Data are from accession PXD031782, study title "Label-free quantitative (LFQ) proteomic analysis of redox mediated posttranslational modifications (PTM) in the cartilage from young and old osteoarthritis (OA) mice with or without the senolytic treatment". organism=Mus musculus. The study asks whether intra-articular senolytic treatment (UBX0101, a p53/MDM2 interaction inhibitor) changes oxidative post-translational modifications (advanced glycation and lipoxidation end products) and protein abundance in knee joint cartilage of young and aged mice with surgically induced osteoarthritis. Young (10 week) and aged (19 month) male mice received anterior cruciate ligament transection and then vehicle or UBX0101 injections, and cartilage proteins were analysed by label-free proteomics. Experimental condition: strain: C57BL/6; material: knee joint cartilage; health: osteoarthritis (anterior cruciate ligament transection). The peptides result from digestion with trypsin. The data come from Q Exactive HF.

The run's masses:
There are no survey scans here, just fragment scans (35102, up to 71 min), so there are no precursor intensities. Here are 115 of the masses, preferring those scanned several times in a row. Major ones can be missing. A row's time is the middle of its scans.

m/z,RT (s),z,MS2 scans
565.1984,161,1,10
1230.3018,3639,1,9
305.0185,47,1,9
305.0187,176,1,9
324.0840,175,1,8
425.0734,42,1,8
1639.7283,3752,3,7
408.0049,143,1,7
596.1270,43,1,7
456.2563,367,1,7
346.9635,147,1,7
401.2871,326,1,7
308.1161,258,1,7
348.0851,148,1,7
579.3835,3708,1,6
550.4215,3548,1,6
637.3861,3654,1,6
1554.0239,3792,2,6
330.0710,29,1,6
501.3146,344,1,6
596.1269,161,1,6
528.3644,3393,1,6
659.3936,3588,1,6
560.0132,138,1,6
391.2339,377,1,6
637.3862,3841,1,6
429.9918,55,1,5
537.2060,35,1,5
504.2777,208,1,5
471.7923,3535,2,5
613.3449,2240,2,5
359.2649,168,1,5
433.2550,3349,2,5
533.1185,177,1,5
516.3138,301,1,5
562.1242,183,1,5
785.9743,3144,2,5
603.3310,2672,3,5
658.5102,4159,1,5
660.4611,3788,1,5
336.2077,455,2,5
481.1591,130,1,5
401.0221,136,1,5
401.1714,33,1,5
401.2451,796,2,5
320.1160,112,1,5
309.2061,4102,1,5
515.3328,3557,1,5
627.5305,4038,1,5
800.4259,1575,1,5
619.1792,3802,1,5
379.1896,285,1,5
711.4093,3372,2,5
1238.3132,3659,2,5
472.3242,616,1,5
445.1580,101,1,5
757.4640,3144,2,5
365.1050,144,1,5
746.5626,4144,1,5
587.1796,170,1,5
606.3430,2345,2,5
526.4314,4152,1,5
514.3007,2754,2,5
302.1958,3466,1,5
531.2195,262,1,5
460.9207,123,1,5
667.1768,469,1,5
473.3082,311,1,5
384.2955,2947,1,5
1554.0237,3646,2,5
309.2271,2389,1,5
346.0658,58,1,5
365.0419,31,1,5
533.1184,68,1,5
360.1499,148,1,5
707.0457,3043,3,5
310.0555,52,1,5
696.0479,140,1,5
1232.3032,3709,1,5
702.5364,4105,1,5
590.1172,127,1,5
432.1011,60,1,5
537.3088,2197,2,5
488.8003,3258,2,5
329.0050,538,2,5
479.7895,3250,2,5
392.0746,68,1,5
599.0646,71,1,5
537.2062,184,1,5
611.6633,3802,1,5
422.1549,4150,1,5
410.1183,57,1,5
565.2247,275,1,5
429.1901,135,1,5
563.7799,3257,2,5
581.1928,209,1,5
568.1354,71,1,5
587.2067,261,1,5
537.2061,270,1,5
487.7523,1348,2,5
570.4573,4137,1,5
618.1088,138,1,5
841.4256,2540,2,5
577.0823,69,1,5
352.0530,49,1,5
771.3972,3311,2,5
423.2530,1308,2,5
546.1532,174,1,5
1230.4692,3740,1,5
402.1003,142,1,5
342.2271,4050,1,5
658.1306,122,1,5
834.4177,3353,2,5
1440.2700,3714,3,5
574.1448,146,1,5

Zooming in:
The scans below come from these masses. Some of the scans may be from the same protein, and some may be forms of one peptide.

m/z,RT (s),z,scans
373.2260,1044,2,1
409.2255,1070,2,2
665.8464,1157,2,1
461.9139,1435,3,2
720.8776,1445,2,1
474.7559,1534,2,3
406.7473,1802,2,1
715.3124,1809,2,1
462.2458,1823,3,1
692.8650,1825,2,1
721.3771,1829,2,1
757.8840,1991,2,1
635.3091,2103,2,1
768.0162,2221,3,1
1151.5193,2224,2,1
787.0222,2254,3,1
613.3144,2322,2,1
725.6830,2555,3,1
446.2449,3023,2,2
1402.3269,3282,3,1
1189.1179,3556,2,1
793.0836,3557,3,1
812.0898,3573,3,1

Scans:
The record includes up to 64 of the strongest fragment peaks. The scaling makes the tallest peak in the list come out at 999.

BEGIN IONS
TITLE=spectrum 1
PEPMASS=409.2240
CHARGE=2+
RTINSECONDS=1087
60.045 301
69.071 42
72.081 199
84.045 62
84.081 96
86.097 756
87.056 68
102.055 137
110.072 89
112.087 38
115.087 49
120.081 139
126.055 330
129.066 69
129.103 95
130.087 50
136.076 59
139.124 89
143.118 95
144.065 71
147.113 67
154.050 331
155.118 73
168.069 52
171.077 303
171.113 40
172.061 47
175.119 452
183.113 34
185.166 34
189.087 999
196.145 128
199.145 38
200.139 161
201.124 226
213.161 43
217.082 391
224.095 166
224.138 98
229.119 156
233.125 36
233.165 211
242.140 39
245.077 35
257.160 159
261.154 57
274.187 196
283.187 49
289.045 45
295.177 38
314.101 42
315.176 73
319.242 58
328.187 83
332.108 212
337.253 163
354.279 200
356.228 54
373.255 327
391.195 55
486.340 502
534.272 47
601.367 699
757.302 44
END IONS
Likeliest peptide: SEDLVVR
Conf.: high, 98%
Source protein: Aggrecan core protein (Acan, Q61282)
Marked peaks: 60.045 a(1), 72.081 immonium V, 84.045 immonium E-18, 86.097 immonium L/I, 102.055 immonium E, 112.087 immonium R-17, 175.119 y(1), 185.166 internal-LV-28, 189.087 a(2), 199.145 internal-VV, 201.124 internal-DL-28, 213.161 internal-LV, 217.082 b(2), 229.119 internal-DL, 245.077 internal-ED, 257.160 y(2)-17, 274.187 y(2), 314.101 b(3)-18, 328.187 internal-DLV, 332.108 b(3), 356.228 y(3)-17, 373.255 y(3), 486.340 y(4), 601.367 y(5)

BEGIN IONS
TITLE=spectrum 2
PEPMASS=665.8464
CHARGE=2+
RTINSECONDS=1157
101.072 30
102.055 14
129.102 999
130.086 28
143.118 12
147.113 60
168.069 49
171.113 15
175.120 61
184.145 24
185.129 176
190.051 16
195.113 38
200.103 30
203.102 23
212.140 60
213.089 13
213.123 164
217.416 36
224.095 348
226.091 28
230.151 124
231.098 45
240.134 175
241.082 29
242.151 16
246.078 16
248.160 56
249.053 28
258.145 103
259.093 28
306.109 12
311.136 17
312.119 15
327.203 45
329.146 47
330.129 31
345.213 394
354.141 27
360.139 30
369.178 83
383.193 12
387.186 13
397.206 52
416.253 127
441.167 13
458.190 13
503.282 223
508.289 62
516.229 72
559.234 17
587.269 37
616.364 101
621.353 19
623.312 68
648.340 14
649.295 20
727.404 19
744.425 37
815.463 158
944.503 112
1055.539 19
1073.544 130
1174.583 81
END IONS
Likeliest peptide: [Carbamidomethyl]-VTEEAQISAPTK
Conf.: fairly high, 85%
Source protein: Collagen alpha-1(XI) chain (Col11a1, Q61245)
Marked peaks: 101.072 immonium Q, 102.055 immonium E, 129.102 a(1), 130.086 y(1)-17, 147.113 y(1), 200.103 internal-AQ, 203.102 internal-TE-28, 213.089 internal-TE-18, 230.151 a(2), 231.098 internal-TE, 240.134 b(2)-18, 241.082 internal-EE-18, 242.151 internal-QI, 248.160 y(2), 258.145 b(2), 259.093 internal-EE, 311.136 internal-EAQ-18, 312.119 internal-EEA-18, 327.203 y(3)-18, 329.146 internal-EAQ, 330.129 internal-EEA, 345.213 y(3), 360.139 internal-TEE, 369.178 b(3)-18, 387.186 b(3), 416.253 y(4), 458.190 internal-EEAQ, 503.282 y(5), 516.229 b(4), 587.269 b(5), 616.364 y(6), 727.404 y(7)-17, 744.425 y(7), 815.463 y(8), 944.503 y(9), 1055.539 y(10)-18, 1073.544 y(10), 1174.583 y(11)

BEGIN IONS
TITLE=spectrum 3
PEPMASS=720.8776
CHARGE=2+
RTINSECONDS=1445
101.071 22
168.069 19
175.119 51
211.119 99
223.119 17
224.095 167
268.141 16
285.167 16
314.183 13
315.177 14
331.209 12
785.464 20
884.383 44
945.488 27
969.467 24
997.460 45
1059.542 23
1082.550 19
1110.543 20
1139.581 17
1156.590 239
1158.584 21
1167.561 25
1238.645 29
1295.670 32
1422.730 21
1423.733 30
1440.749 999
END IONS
Likeliest peptide: [Carbamidomethyl]-ARPNC[Carbamidomethyl]GGNLLGVR
Conf.: medium, 70%
Source protein: Aggrecan core protein (Acan, Q61282), if the peptide is right
Marked peaks: 101.071 a(1), 175.119 y(1), 268.141 b(2)-17, 285.167 b(2), 314.183 y(3)-17, 331.209 y(3), 785.464 y(8), 884.383 b(8), 945.488 y(9), 969.467 a(9), 997.460 b(9), 1059.542 y(10), 1082.550 a(10), 1110.543 b(10), 1139.581 y(11)-17, 1156.590 y(11), 1167.561 b(11), 1295.670 y(12)-17, 1440.749 precursor

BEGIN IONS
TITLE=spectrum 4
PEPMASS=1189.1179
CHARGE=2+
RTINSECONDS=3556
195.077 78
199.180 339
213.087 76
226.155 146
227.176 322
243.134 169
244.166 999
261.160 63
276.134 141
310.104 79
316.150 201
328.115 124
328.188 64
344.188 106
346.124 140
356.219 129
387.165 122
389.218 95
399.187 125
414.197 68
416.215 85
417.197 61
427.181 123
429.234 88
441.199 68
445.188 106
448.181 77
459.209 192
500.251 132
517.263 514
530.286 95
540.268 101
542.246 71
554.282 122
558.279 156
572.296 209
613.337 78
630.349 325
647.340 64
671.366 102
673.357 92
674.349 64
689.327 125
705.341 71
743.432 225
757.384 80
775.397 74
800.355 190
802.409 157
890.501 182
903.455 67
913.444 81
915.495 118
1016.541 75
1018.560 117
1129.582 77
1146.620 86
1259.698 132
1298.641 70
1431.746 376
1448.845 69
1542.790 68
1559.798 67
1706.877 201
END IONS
Likeliest peptide: ILETDVFQGDIQQFLITGDPK
Conf.: high, 99%
Source protein: Collagen alpha-1(XI) chain (Col11a1, Q61245)
Marked peaks: 199.180 a(2), 213.087 internal-DP, 226.155 y(2)-18, 227.176 b(2), 243.134 internal-LE, 244.166 y(2), 261.160 internal-FL, 276.134 internal-FQ, 316.150 internal-TDV, 328.115 internal-ETD-18, 346.124 internal-ETD, 356.219 b(3), 389.218 internal-QFL, 399.187 y(4)-17, 414.197 internal-QGDI, 416.215 y(4), 448.181 internal-FQGD, 459.209 internal-LETD, 517.263 y(5), 554.282 b(5)-18, 572.296 b(5), 630.349 y(6), 671.366 b(6), 743.432 y(7), 890.501 y(8), 1018.560 y(9), 1129.582 y(10)-17, 1146.620 y(10), 1259.698 y(11), 1431.746 y(13), 1542.790 y(14)-17, 1559.798 y(14), 1706.877 y(15)

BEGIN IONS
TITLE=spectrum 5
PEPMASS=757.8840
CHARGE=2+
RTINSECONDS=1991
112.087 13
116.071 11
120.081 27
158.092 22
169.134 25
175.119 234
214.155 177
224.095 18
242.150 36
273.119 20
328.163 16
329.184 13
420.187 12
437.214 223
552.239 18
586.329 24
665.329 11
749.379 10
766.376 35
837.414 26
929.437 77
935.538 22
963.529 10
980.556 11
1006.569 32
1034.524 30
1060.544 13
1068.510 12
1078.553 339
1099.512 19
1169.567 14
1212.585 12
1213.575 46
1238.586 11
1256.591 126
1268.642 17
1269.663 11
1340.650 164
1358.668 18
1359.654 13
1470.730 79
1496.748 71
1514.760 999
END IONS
Likeliest peptide: [Carbamidomethyl]-AISTRYTLDFDR
Conf.: medium, 75%
Source protein: Aggrecan core protein (Acan, Q61282), if the peptide is right
Marked peaks: 112.087 immonium R-17, 120.081 immonium F, 158.092 y(1)-17, 175.119 y(1), 214.155 a(2), 242.150 b(2), 273.119 y(2)-17, 329.184 b(3), 420.187 y(3)-17, 437.214 y(3), 552.239 y(4), 586.329 b(5), 665.329 y(5), 766.376 y(6), 929.437 y(7), 935.538 a(8), 963.529 b(8), 1060.544 b(9)-18, 1068.510 y(8)-17, 1078.553 b(9), 1169.567 y(9)-17, 1256.591 y(10)-17, 1340.650 b(11), 1514.760 precursor

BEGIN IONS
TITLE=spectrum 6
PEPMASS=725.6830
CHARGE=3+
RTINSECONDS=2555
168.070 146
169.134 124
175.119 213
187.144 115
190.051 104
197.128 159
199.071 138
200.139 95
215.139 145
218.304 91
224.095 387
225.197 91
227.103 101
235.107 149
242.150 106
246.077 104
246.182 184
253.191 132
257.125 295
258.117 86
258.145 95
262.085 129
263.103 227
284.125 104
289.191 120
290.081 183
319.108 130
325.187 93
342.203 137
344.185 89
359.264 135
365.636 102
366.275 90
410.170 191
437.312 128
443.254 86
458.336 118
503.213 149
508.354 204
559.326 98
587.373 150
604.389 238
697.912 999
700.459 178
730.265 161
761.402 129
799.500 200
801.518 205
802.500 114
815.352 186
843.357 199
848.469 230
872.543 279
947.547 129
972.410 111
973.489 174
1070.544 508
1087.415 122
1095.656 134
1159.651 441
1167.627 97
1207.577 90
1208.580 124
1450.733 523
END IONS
Likeliest peptide: C[Carbamidomethyl]EVM[Oxidation]HGIEDSEATLEVIVK
Conf.: high, 98%
Source protein: Aggrecan core protein (Acan, Q61282)
Marked peaks: 246.182 y(2), 262.085 a(2), 290.081 b(2), 359.264 y(3), 365.636 b(6)^2+, 458.336 y(4), 587.373 y(5), 700.459 y(6), 730.265 b(6), 801.518 y(7), 815.352 a(7), 843.357 b(7), 872.543 y(8), 972.410 b(8), 1087.415 b(9)

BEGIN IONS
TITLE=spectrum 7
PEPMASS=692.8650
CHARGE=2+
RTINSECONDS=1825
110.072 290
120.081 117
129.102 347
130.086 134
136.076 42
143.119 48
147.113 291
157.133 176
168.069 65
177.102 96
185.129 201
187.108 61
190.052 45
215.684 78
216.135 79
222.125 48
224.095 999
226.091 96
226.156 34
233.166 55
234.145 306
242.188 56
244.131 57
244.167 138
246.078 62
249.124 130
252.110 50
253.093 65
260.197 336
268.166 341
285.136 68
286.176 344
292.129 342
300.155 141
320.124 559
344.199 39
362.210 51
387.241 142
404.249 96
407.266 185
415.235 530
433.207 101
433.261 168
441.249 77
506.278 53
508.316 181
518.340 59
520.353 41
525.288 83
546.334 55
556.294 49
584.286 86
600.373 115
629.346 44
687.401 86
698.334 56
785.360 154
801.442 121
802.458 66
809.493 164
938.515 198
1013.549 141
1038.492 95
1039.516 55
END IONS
Likeliest peptide: ALDFHNSPVGISK
Conf.: high, 99%
Source protein: Collagen alpha-1(XI) chain (Col11a1, Q61245)
Marked peaks: 110.072 immonium H, 120.081 immonium F, 129.102 y(1)-18, 130.086 y(1)-17, 147.113 y(1), 157.133 a(2), 185.129 b(2), 216.135 y(2)-18, 234.145 y(2), 300.155 b(3), 344.199 y(7)^2+, 404.249 y(4), 584.286 b(5), 600.373 y(6), 687.401 y(7), 698.334 b(6), 785.360 b(7), 801.442 y(8), 938.515 y(9), 1038.492 b(10)

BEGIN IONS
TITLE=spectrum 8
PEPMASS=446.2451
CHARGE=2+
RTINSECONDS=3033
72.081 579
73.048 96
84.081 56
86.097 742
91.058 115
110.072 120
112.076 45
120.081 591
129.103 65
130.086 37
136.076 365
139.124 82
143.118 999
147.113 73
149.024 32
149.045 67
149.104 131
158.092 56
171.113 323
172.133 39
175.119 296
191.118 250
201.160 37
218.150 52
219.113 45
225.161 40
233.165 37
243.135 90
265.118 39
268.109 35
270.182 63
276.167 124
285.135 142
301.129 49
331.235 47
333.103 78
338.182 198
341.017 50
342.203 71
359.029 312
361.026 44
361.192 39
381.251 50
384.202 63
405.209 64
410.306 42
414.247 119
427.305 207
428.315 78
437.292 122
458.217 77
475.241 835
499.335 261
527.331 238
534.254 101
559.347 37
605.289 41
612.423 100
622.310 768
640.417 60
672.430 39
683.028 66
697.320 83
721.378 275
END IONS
Likeliest peptide: GIVFHYR
Conf.: fairly high, 95%
Source protein: Aggrecan core protein (Acan, Q61282)
Marked peaks: 72.081 immonium V, 86.097 immonium L/I, 110.072 immonium H, 120.081 immonium F, 136.076 immonium Y, 143.118 a(2), 158.092 y(1)-17, 171.113 b(2), 175.119 y(1), 270.182 b(3), 285.135 internal-FH, 301.129 internal-HY, 338.182 y(2), 361.192 y(5)^2+, 384.202 internal-VFH, 458.217 y(3)-17, 475.241 y(3), 605.289 y(4)-17, 622.310 y(4), 721.378 y(5)

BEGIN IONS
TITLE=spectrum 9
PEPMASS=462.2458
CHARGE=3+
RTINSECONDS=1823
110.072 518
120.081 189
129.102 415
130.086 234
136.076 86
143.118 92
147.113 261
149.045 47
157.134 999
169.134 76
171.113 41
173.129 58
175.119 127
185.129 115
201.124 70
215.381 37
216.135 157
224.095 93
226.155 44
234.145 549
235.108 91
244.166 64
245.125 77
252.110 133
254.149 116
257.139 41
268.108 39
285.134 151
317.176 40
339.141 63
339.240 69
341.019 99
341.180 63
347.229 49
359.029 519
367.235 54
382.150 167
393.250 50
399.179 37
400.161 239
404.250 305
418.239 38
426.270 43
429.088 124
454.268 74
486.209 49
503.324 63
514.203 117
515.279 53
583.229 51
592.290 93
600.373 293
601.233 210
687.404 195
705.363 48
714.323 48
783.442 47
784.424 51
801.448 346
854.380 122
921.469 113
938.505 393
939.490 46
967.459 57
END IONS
Same neutral mass as scan 7, at another charge and at about the same time. Recurring here: scan 7's b(2), y(1), y(2), y(4), y(6), y(7), y(8) and y(9).
Likeliest peptide: ALDFHNSPVGISK
Conf.: high, 99%
Source protein: Collagen alpha-1(XI) chain (Col11a1, Q61245)
Marked peaks: 110.072 immonium H, 120.081 immonium F, 129.102 y(1)-18, 130.086 y(1)-17, 143.118 internal-GI-28, 147.113 y(1), 157.134 a(2), 171.113 internal-GI, 173.129 internal-IS-28, 185.129 b(2), 201.124 internal-IS, 216.135 y(2)-18, 234.145 y(2), 252.110 internal-HN, 254.149 internal-PVG, 257.139 internal-FH-28, 285.134 internal-FH, 339.141 internal-HNS, 341.180 internal-SPVG, 347.229 y(3), 367.235 internal-PVGI, 399.179 internal-FHN, 400.161 internal-DFH, 404.250 y(4), 454.268 internal-PVGIS, 486.209 internal-FHNS, 503.324 y(5), 514.203 internal-DFHN, 592.290 y(11)-17^2+, 600.373 y(6), 687.404 y(7), 783.442 y(8)-18, 784.424 y(8)-17, 801.448 y(8), 938.505 y(9)

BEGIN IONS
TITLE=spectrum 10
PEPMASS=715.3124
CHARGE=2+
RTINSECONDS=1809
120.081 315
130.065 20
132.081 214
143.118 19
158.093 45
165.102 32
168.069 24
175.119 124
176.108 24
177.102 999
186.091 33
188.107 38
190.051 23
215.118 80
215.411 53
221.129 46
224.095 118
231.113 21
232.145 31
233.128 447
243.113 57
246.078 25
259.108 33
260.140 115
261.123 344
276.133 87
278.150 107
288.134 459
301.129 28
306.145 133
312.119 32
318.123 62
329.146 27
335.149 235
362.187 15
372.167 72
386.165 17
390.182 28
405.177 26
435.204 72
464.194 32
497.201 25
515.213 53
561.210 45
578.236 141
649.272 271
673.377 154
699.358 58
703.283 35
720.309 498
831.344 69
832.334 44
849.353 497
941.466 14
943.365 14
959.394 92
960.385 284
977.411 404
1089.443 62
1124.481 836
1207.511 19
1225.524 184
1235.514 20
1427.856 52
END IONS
Likeliest peptide: [Carbamidomethyl]-FTFQEAANEC[Carbamidomethyl]R
Conf.: fairly high, 85%
Source protein: Aggrecan core protein (Acan, Q61282)
Marked peaks: 120.081 immonium F, 158.093 y(1)-17, 175.119 y(1), 177.102 a(1), 276.133 internal-FQ, 278.150 a(2), 288.134 b(2)-18, 306.145 b(2), 318.123 y(2)-17, 329.146 internal-QEA, 335.149 y(2), 386.165 internal-EAAN, 405.177 internal-FQE, 435.204 b(3)-18, 464.194 y(3), 561.210 y(4)-17, 578.236 y(4), 649.272 y(5), 703.283 y(6)-17, 720.309 y(6), 831.344 y(7)-18, 832.334 y(7)-17, 849.353 y(7), 959.394 y(8)-18, 960.385 y(8)-17, 977.411 y(8), 1124.481 y(9), 1207.511 y(10)-18, 1225.524 y(10)

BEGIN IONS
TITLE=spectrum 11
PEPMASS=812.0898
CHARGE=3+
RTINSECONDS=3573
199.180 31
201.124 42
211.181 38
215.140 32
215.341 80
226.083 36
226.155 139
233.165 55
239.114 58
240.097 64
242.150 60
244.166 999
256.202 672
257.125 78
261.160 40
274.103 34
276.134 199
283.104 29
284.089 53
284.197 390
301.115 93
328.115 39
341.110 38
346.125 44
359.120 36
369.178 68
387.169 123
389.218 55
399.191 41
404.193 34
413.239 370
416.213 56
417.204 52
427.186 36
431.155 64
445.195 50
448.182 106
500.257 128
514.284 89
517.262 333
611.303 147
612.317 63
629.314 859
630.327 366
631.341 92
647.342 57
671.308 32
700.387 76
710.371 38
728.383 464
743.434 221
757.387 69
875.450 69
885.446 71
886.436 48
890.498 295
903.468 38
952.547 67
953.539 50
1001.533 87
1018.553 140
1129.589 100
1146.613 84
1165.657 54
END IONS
Against scan 4, this peptide measures about 57.03 Da heavier. Recurring here: that scan's y(2), y(4), y(5), y(7), y(8), y(9) and y(10). Shifted by that mass: that scan's b(2) to 284.197, b(3) to 413.239, b(5) to 629.314, b(6) to 728.383.
Likeliest peptide: [Carbamidomethyl]-ILETDVFQGDIQQFLITGDPK
Conf.: medium, 75%
Source protein: Collagen alpha-1(XI) chain (Col11a1, Q61245), if the peptide is right
Marked peaks: 215.140 internal-IT, 226.155 y(2)-18, 233.165 internal-FL-28, 242.150 internal-IQ, 244.166 y(2), 256.202 a(2), 257.125 internal-QQ, 261.160 internal-FL, 274.103 internal-TGD, 276.134 internal-FQ, 284.197 b(2), 301.115 internal-QGD, 328.115 internal-ETD-18, 346.125 internal-ETD, 389.218 internal-QFL, 399.191 y(4)-17, 404.193 internal-QQF, 413.239 b(3), 416.213 y(4), 445.195 internal-ETDV, 448.182 internal-FQGD, 514.284 b(4), 517.262 y(5), 611.303 b(5)-18, 629.314 b(5), 700.387 a(6), 710.371 b(6)-18, 728.383 b(6), 743.434 y(7), 875.450 b(7), 890.498 y(8), 903.468 y(16)^2+, 1001.533 y(9)-17, 1018.553 y(9), 1129.589 y(10)-17, 1146.613 y(10)

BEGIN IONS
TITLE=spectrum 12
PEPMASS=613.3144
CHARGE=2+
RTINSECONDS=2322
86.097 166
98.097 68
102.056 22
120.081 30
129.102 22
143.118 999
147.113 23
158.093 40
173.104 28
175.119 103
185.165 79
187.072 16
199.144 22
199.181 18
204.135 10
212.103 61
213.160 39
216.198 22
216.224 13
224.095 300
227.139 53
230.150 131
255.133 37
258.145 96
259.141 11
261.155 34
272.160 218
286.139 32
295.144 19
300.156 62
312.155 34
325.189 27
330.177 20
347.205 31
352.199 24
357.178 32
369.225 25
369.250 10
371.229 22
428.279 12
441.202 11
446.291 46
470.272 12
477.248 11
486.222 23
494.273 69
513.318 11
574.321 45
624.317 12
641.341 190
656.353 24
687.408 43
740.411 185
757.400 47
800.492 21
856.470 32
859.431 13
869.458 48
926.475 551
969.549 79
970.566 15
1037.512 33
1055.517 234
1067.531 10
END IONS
Likeliest peptide: [Carbamidomethyl]-LEGEVFFATR
Conf.: fairly high, 90%
Source protein: Aggrecan core protein (Acan, Q61282)
Marked peaks: 86.097 immonium L/I, 102.056 immonium E, 120.081 immonium F, 143.118 a(1), 158.093 y(1)-17, 175.119 y(1), 187.072 internal-EG, 259.141 y(2)-17, 272.160 a(2), 286.139 internal-GEV, 295.144 internal-FF, 300.156 b(2), 330.177 y(3)-17, 347.205 y(3), 357.178 b(3), 477.248 y(4)-17, 486.222 b(4), 494.273 y(4), 624.317 y(5)-17, 641.341 y(5), 740.411 y(6), 869.458 y(7), 926.475 y(8), 1037.512 y(9)-18, 1055.517 y(9)

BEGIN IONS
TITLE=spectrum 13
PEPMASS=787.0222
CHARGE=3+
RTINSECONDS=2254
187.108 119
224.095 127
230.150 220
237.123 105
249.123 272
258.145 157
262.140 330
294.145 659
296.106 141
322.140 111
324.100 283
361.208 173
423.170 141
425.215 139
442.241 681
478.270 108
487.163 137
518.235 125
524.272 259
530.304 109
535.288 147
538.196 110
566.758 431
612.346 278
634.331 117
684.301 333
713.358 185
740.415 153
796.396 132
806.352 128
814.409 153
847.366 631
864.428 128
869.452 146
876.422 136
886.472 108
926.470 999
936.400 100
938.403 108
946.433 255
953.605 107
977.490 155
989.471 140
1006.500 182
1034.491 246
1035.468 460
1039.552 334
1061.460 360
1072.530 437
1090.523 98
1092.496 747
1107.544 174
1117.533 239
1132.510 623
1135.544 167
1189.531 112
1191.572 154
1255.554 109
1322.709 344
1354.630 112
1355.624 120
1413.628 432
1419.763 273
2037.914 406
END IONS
Likeliest peptide: no confident match

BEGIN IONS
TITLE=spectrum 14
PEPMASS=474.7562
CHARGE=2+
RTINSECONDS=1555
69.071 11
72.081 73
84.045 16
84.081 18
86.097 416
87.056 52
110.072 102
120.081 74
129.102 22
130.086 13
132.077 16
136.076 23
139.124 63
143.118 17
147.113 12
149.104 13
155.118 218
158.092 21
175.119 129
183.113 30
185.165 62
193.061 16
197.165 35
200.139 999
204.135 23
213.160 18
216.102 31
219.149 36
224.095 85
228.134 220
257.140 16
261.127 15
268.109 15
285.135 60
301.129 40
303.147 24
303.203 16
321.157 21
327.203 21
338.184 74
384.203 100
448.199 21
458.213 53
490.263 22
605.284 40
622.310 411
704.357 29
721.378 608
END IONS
Likeliest peptide: unidentified

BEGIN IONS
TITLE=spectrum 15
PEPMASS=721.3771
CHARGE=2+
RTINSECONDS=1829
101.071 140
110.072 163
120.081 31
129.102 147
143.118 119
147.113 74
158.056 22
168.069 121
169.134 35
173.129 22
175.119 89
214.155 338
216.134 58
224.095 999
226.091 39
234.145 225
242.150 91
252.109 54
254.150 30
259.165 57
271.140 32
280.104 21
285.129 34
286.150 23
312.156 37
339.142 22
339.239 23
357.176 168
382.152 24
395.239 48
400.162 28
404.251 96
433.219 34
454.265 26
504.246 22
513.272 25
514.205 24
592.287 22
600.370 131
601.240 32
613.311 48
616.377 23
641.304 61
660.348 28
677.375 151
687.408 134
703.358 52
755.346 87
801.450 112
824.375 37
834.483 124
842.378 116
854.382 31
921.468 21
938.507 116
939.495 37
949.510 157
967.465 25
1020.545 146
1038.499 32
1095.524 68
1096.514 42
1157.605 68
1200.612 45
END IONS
Against scan 9, the neutral mass is about 57.02 Da heavier. The peaks in common include that scan's y(1), y(2), y(4), y(6), y(7), y(8) and y(9). Moved by the same mass: that scan's b(2) to 242.150.
Likeliest peptide: [Carbamidomethyl]-ALDFHNSPVGISK
Conf.: medium, 70%
Source protein: Collagen alpha-1(XI) chain (Col11a1, Q61245), if the peptide is right
Marked peaks: 101.071 a(1), 110.072 immonium H, 120.081 immonium F, 129.102 y(1)-18, 147.113 y(1), 214.155 a(2), 216.134 y(2)-18, 234.145 y(2), 242.150 b(2), 252.109 internal-HN, 254.150 internal-PVG, 339.142 internal-HNS, 357.176 b(3), 400.162 internal-DFH, 404.251 y(4), 454.265 internal-PVGIS, 504.246 b(4), 514.205 internal-DFHN, 592.287 y(11)-17^2+, 600.370 y(6), 613.311 a(5), 641.304 b(5), 687.408 y(7), 755.346 b(6), 801.450 y(8), 824.375 b(7)-18, 842.378 b(7), 938.507 y(9), 1038.499 b(9), 1095.524 b(10), 1200.612 y(11)

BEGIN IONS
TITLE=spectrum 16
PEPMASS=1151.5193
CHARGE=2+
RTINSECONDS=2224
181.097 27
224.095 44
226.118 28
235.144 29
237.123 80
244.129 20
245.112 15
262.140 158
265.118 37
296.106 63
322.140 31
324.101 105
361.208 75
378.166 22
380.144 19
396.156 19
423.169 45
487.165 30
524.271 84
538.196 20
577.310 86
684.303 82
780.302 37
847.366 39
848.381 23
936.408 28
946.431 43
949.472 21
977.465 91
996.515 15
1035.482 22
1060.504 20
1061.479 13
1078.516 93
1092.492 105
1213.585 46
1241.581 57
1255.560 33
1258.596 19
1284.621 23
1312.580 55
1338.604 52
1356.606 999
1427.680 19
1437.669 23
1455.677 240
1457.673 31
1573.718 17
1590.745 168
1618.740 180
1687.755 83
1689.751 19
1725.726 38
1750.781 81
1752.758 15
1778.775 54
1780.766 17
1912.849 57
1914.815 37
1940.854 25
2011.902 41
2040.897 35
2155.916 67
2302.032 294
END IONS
Likeliest peptide: TYGVRPSSETYDVYC[Carbamidomethyl]YVDK
Conf.: high, 99%
Source protein: Aggrecan core protein (Acan, Q61282)
Marked peaks: 237.123 a(2), 244.129 y(2)-18, 245.112 y(2)-17, 262.140 y(2), 265.118 b(2), 296.106 internal-YC[Carbamidomethyl]-28, 322.140 b(3), 324.101 internal-YC[Carbamidomethyl], 361.208 y(3), 378.166 internal-YDV, 380.144 internal-TYD, 423.169 internal-VYC[Carbamidomethyl], 487.165 internal-YC[Carbamidomethyl]Y, 524.271 y(4), 538.196 internal-DVYC[Carbamidomethyl], 577.310 b(5), 684.303 y(5), 847.366 y(6), 946.431 y(7), 949.472 a(9), 977.465 b(9), 1060.504 b(10)-18, 1078.516 b(10), 1092.492 y(18)-17^2+, 1213.585 a(11), 1241.581 b(11), 1338.604 b(12)-18, 1356.606 b(12), 1427.680 a(13), 1437.669 b(13)-18, 1455.677 b(13), 1590.745 a(14), 1618.740 b(14), 1725.726 y(14), 1750.781 a(15), 1778.775 b(15), 2040.897 b(17), 2155.916 b(18), 2302.032 precursor

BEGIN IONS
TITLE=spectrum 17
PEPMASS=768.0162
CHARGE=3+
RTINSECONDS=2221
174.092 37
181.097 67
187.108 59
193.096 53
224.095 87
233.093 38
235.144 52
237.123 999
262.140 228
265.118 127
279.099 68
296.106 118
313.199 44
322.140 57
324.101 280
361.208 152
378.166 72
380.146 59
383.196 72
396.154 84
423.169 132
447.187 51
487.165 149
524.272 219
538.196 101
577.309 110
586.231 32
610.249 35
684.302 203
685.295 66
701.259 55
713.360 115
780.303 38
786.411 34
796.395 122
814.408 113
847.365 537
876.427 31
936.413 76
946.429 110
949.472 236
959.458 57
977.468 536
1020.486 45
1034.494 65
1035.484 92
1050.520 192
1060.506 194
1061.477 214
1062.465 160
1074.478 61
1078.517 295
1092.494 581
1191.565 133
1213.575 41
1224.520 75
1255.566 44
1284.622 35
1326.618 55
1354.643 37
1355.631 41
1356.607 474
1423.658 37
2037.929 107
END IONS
The same neutral mass as scan 16, at another charge and at about the same time. Shared peaks include scan 16's b(10), b(12), y(2), y(3), y(4), y(5), y(6) and y(7).
Likeliest peptide: TYGVRPSSETYDVYC[Carbamidomethyl]YVDK
Conf.: high, 99%
Source protein: Aggrecan core protein (Acan, Q61282)
Marked peaks: 237.123 a(2), 262.140 y(2), 265.118 b(2), 279.099 internal-YD, 296.106 internal-YC[Carbamidomethyl]-28, 313.199 internal-GVR, 322.140 b(3), 324.101 internal-YC[Carbamidomethyl], 361.208 y(3), 378.166 internal-YDV, 380.146 internal-TYD, 423.169 internal-VYC[Carbamidomethyl], 487.165 internal-YC[Carbamidomethyl]Y, 524.272 y(4), 538.196 internal-DVYC[Carbamidomethyl], 577.309 b(5), 586.231 internal-VYC[Carbamidomethyl]Y, 684.302 y(5), 847.365 y(6), 946.429 y(7), 949.472 a(9), 959.458 b(9)-18, 977.468 b(9), 1050.520 a(10), 1060.506 b(10)-18, 1078.517 b(10), 1224.520 y(9), 1356.607 b(12), 2037.929 y(17)

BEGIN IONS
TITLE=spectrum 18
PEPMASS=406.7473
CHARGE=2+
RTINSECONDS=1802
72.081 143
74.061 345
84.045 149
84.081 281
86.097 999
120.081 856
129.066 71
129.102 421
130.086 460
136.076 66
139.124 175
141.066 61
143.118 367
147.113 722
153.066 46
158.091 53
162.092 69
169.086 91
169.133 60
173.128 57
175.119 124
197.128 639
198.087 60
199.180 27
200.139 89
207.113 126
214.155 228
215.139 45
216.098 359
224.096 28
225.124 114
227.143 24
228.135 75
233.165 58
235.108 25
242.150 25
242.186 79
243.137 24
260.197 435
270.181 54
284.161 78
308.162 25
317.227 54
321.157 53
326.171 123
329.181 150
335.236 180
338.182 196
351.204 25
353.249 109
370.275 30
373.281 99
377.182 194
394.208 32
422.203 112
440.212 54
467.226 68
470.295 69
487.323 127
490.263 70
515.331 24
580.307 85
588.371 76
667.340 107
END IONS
Likeliest peptide: [Gln->pyro-Glu]-QLTNILK
Conf.: high, 98%
Source protein: ATPase family AAA domain-containing protein 2 (Atad2, Q8CDM1)
Marked peaks: 74.061 immonium T, 84.045 a(1), 84.081 immonium K-17, 86.097 immonium L/I, 129.102 y(1)-18, 130.086 y(1)-17, 147.113 y(1), 197.128 a(2), 198.087 internal-TN-18, 200.139 internal-NI-28, 207.113 b(2)-18, 215.139 internal-LT, 216.098 internal-TN, 225.124 b(2), 228.135 internal-NI, 242.186 y(2)-18, 260.197 y(2), 308.162 b(3)-18, 326.171 b(3), 329.181 internal-LTN, 373.281 y(3), 422.203 b(4)-18, 440.212 b(4), 470.295 y(4)-17, 487.323 y(4), 588.371 y(5)

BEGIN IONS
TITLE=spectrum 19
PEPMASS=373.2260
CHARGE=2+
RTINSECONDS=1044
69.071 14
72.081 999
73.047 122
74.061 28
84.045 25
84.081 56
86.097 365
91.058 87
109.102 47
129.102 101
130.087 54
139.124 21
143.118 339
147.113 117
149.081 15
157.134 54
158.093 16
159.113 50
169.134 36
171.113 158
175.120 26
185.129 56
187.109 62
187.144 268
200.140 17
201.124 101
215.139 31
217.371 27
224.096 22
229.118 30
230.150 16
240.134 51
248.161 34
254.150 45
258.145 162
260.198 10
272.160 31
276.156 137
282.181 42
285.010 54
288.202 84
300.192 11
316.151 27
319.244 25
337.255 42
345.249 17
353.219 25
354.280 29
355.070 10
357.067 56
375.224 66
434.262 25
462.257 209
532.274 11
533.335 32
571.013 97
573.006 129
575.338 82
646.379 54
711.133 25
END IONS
Likeliest peptide: VAISVEK
Conf.: high, 99%
Source protein: Collagen alpha-1(XI) chain (Col11a1, Q61245)
Marked peaks: 72.081 immonium V, 84.045 immonium E-18, 84.081 immonium K-17, 86.097 immonium L/I, 129.102 y(1)-18, 130.087 y(1)-17, 143.118 a(2), 147.113 y(1), 157.134 internal-AI-28, 159.113 internal-SV-28, 171.113 b(2), 185.129 internal-AI, 187.109 internal-SV, 201.124 internal-IS, 229.118 internal-VE, 254.150 internal-AIS-18, 258.145 y(2)-18, 272.160 internal-AIS, 276.156 y(2), 282.181 internal-ISV-18, 300.192 internal-ISV, 316.151 internal-SVE, 353.219 b(4)-18, 375.224 y(3), 462.257 y(4), 575.338 y(5), 646.379 y(6)

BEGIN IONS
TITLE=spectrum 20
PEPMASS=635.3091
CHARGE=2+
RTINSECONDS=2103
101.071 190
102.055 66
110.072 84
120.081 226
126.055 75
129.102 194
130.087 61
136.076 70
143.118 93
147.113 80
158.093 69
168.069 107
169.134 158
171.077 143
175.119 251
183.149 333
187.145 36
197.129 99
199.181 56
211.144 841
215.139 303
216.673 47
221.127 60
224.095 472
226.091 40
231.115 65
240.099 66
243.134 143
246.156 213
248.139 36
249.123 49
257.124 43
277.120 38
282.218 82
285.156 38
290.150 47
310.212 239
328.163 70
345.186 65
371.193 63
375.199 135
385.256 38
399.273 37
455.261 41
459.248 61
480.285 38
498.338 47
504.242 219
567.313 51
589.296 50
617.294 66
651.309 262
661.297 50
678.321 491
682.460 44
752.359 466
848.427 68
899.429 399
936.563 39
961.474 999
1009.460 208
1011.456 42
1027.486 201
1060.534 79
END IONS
Likeliest peptide: LEQFTFQ[Deamidated]EAR
Conf.: high, 99%
Source protein: Aggrecan core protein (Acan, Q61282)
Marked peaks: 101.071 immonium Q, 102.055 immonium E, 120.081 immonium F, 158.093 y(1)-17, 175.119 y(1), 215.139 a(2), 243.134 b(2), 246.156 y(2), 371.193 b(3), 375.199 y(3), 504.242 y(4), 651.309 y(5), 752.359 y(6), 899.429 y(7), 1027.486 y(8)

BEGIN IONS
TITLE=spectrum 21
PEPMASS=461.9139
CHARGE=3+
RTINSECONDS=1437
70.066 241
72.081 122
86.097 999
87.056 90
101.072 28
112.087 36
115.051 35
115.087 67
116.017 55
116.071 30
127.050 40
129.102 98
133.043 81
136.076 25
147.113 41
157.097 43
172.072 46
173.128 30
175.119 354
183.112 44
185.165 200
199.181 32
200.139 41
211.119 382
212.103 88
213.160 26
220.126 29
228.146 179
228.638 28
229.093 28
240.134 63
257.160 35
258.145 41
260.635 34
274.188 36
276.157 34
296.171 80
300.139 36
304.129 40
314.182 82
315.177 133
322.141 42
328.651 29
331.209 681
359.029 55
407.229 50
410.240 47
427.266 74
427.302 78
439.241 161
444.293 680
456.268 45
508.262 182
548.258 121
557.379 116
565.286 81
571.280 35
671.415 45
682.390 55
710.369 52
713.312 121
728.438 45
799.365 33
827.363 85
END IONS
Likeliest peptide: ARPNC[Carbamidomethyl]GGNLLGVR
Conf.: high, 99%
Source protein: Aggrecan core protein (Acan, Q61282)
Marked peaks: 70.066 immonium P, 72.081 immonium V, 86.097 immonium L/I, 87.056 immonium N, 112.087 immonium R-17, 115.051 internal-GG, 129.102 internal-GV-28, 133.043 immonium C(cam), 157.097 internal-GV, 172.072 internal-GN, 175.119 y(1), 211.119 b(2)-17, 212.103 internal-PN, 220.126 b(4)^2+, 228.146 b(2), 229.093 internal-GGN, 257.160 y(2)-17, 274.188 y(2), 300.139 b(5)^2+, 314.182 y(3)-17, 328.651 b(6)^2+, 331.209 y(3), 427.266 y(4)-17, 439.241 b(4), 444.293 y(4), 557.379 y(5), 671.415 y(6), 713.312 b(7), 728.438 y(7), 799.365 a(8), 827.363 b(8)

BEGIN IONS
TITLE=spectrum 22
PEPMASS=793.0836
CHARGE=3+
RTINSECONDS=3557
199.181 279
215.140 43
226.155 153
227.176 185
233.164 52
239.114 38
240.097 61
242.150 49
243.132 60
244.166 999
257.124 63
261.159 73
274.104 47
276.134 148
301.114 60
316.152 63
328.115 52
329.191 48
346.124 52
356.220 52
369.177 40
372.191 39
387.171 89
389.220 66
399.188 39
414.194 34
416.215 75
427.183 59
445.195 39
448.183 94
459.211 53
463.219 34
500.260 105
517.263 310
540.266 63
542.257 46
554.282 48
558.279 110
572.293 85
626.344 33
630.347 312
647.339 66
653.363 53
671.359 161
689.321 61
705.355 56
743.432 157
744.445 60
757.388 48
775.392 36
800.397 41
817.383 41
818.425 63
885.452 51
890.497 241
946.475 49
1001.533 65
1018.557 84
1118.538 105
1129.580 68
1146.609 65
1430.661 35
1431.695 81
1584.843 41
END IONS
The same neutral mass as scan 4, at another charge and at about the same time. Shared peaks include that scan's y(2), y(4), y(5), y(6), y(7), y(8), y(9) and y(10).
Likeliest peptide: ILETDVFQGDIQQFLITGDPK
Conf.: high, 99%
Source protein: Collagen alpha-1(XI) chain (Col11a1, Q61245)
Marked peaks: 199.181 a(2), 215.140 internal-IT, 226.155 y(2)-18, 227.176 b(2), 233.164 internal-FL-28, 242.150 internal-IQ, 243.132 internal-LE, 244.166 y(2), 257.124 internal-QQ, 261.159 internal-FL, 274.104 internal-TGD, 276.134 internal-FQ, 301.114 internal-QGD, 316.152 internal-TDV, 328.115 internal-ETD-18, 346.124 internal-ETD, 356.220 b(3), 389.220 internal-QFL, 399.188 y(4)-17, 416.215 y(4), 445.195 internal-ETDV, 448.183 internal-FQGD, 459.211 internal-LETD, 463.219 internal-TDVF, 517.263 y(5), 554.282 b(5)-18, 572.293 b(5), 630.347 y(6), 671.359 b(6), 743.432 y(7), 818.425 b(7), 890.497 y(8), 1001.533 y(9)-17, 1018.557 y(9), 1118.538 b(10), 1129.580 y(10)-17, 1146.609 y(10)

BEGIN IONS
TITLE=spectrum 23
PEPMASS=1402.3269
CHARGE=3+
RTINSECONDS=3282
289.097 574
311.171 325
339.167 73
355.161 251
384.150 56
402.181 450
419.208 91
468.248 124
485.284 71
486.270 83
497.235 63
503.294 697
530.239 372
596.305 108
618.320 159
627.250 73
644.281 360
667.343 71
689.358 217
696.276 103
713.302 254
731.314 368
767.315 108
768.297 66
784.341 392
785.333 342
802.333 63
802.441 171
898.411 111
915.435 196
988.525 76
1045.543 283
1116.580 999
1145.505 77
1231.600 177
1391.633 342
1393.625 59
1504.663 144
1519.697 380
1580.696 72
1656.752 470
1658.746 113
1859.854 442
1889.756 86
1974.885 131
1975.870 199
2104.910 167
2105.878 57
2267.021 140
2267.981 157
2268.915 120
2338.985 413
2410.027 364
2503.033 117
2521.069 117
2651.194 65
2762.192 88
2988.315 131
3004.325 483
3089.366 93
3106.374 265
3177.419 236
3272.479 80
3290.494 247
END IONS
Likeliest peptide: [Carbamidomethyl]-AC[Carbamidomethyl]LQNSAIIATPEQLQAAYEDGFHQC[Carbamidomethyl]DAGWLADQTVR
Conf.: fairly high, 90%
Source protein: Aggrecan core protein (Acan, Q61282)
Marked peaks: 289.097 b(2), 355.161 internal-PEQ, 402.181 b(3), 468.248 internal-PEQL, 485.284 y(4)-18, 486.270 y(4)-17, 503.294 y(4), 530.239 b(4), 596.305 internal-PEQLQ, 618.320 y(5), 627.250 b(5)-17, 644.281 b(5), 667.343 internal-PEQLQA, 689.358 y(6), 713.302 b(6)-18, 731.314 b(6), 784.341 b(7)-18, 802.441 y(7), 898.411 b(8)-17, 915.435 b(8), 988.525 y(8), 1045.543 y(9), 1116.580 y(10), 1231.600 y(11), 1391.633 y(12), 1519.697 y(13), 1580.696 b(28)^2+, 1656.752 y(14), 1975.870 y(17), 2104.910 y(18), 2267.981 y(19), 2521.069 y(22)-17, 2651.194 y(23), 2988.315 y(26)-17, 3089.366 b(27), 3106.374 y(27), 3177.419 y(28), 3272.479 y(29)-18, 3290.494 y(29)

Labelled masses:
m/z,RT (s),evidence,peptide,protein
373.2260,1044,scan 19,VAISVEK,Col11a1
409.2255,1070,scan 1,SEDLVVR,Acan
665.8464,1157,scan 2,[Carbamidomethyl]-VTEEAQISAPTK,Col11a1
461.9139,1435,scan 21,ARPNC[Carbamidomethyl]GGNLLGVR,Acan
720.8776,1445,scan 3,[Carbamidomethyl]-ARPNC[Carbamidomethyl]GGNLLGVR (uncertain),"Acan, if the peptide is right"
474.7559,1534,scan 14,not assigned,-
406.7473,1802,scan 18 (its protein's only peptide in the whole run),[Gln->pyro-Glu]-QLTNILK,Atad2 (rests on one peptide)
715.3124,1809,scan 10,[Carbamidomethyl]-FTFQEAANEC[Carbamidomethyl]R,Acan
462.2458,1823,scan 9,ALDFHNSPVGISK,Col11a1
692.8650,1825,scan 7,ALDFHNSPVGISK,Col11a1
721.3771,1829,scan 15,[Carbamidomethyl]-ALDFHNSPVGISK (uncertain),"Col11a1, if the peptide is right"
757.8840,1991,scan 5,[Carbamidomethyl]-AISTRYTLDFDR (uncertain),"Acan, if the peptide is right"
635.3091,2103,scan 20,LEQFTFQ[Deamidated]EAR,Acan
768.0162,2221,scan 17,TYGVRPSSETYDVYC[Carbamidomethyl]YVDK,Acan
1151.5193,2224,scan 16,TYGVRPSSETYDVYC[Carbamidomethyl]YVDK,Acan
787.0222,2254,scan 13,not assigned,-
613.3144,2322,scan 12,[Carbamidomethyl]-LEGEVFFATR,Acan
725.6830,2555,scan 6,C[Carbamidomethyl]EVM[Oxidation]HGIEDSEATLEVIVK,Acan
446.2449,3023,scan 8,GIVFHYR,Acan
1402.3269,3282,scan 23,[Carbamidomethyl]-AC[Carbamidomethyl]LQNSAIIATPEQLQAAYEDGFHQC[Carbamidomethyl]DAGWLADQTVR,Acan
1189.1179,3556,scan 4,ILETDVFQGDIQQFLITGDPK,Col11a1
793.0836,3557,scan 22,ILETDVFQGDIQQFLITGDPK,Col11a1
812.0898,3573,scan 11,[Carbamidomethyl]-ILETDVFQGDIQQFLITGDPK (uncertain),"Col11a1, if the peptide is right"

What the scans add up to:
- Scans 1, 6, 8, 10, 12, 16, 17, 20, 21 and 23: 9 peptides of Aggrecan core protein (Acan, Q61282). These scans cover residues 133-158, 174-210, 264-274, 314-326, 461-467 and 566-604 of its 2132 residues. Scans 3 and 5 may belong here too.
- Scans 2, 4, 7, 9, 19 and 22: 4 peptides of Collagen alpha-1(XI) chain (Col11a1, Q61245). These scans cover residues 43-55, 75-86, 166-172 and 209-229 of its 1804 residues. Scans 11 and 15 may belong here too.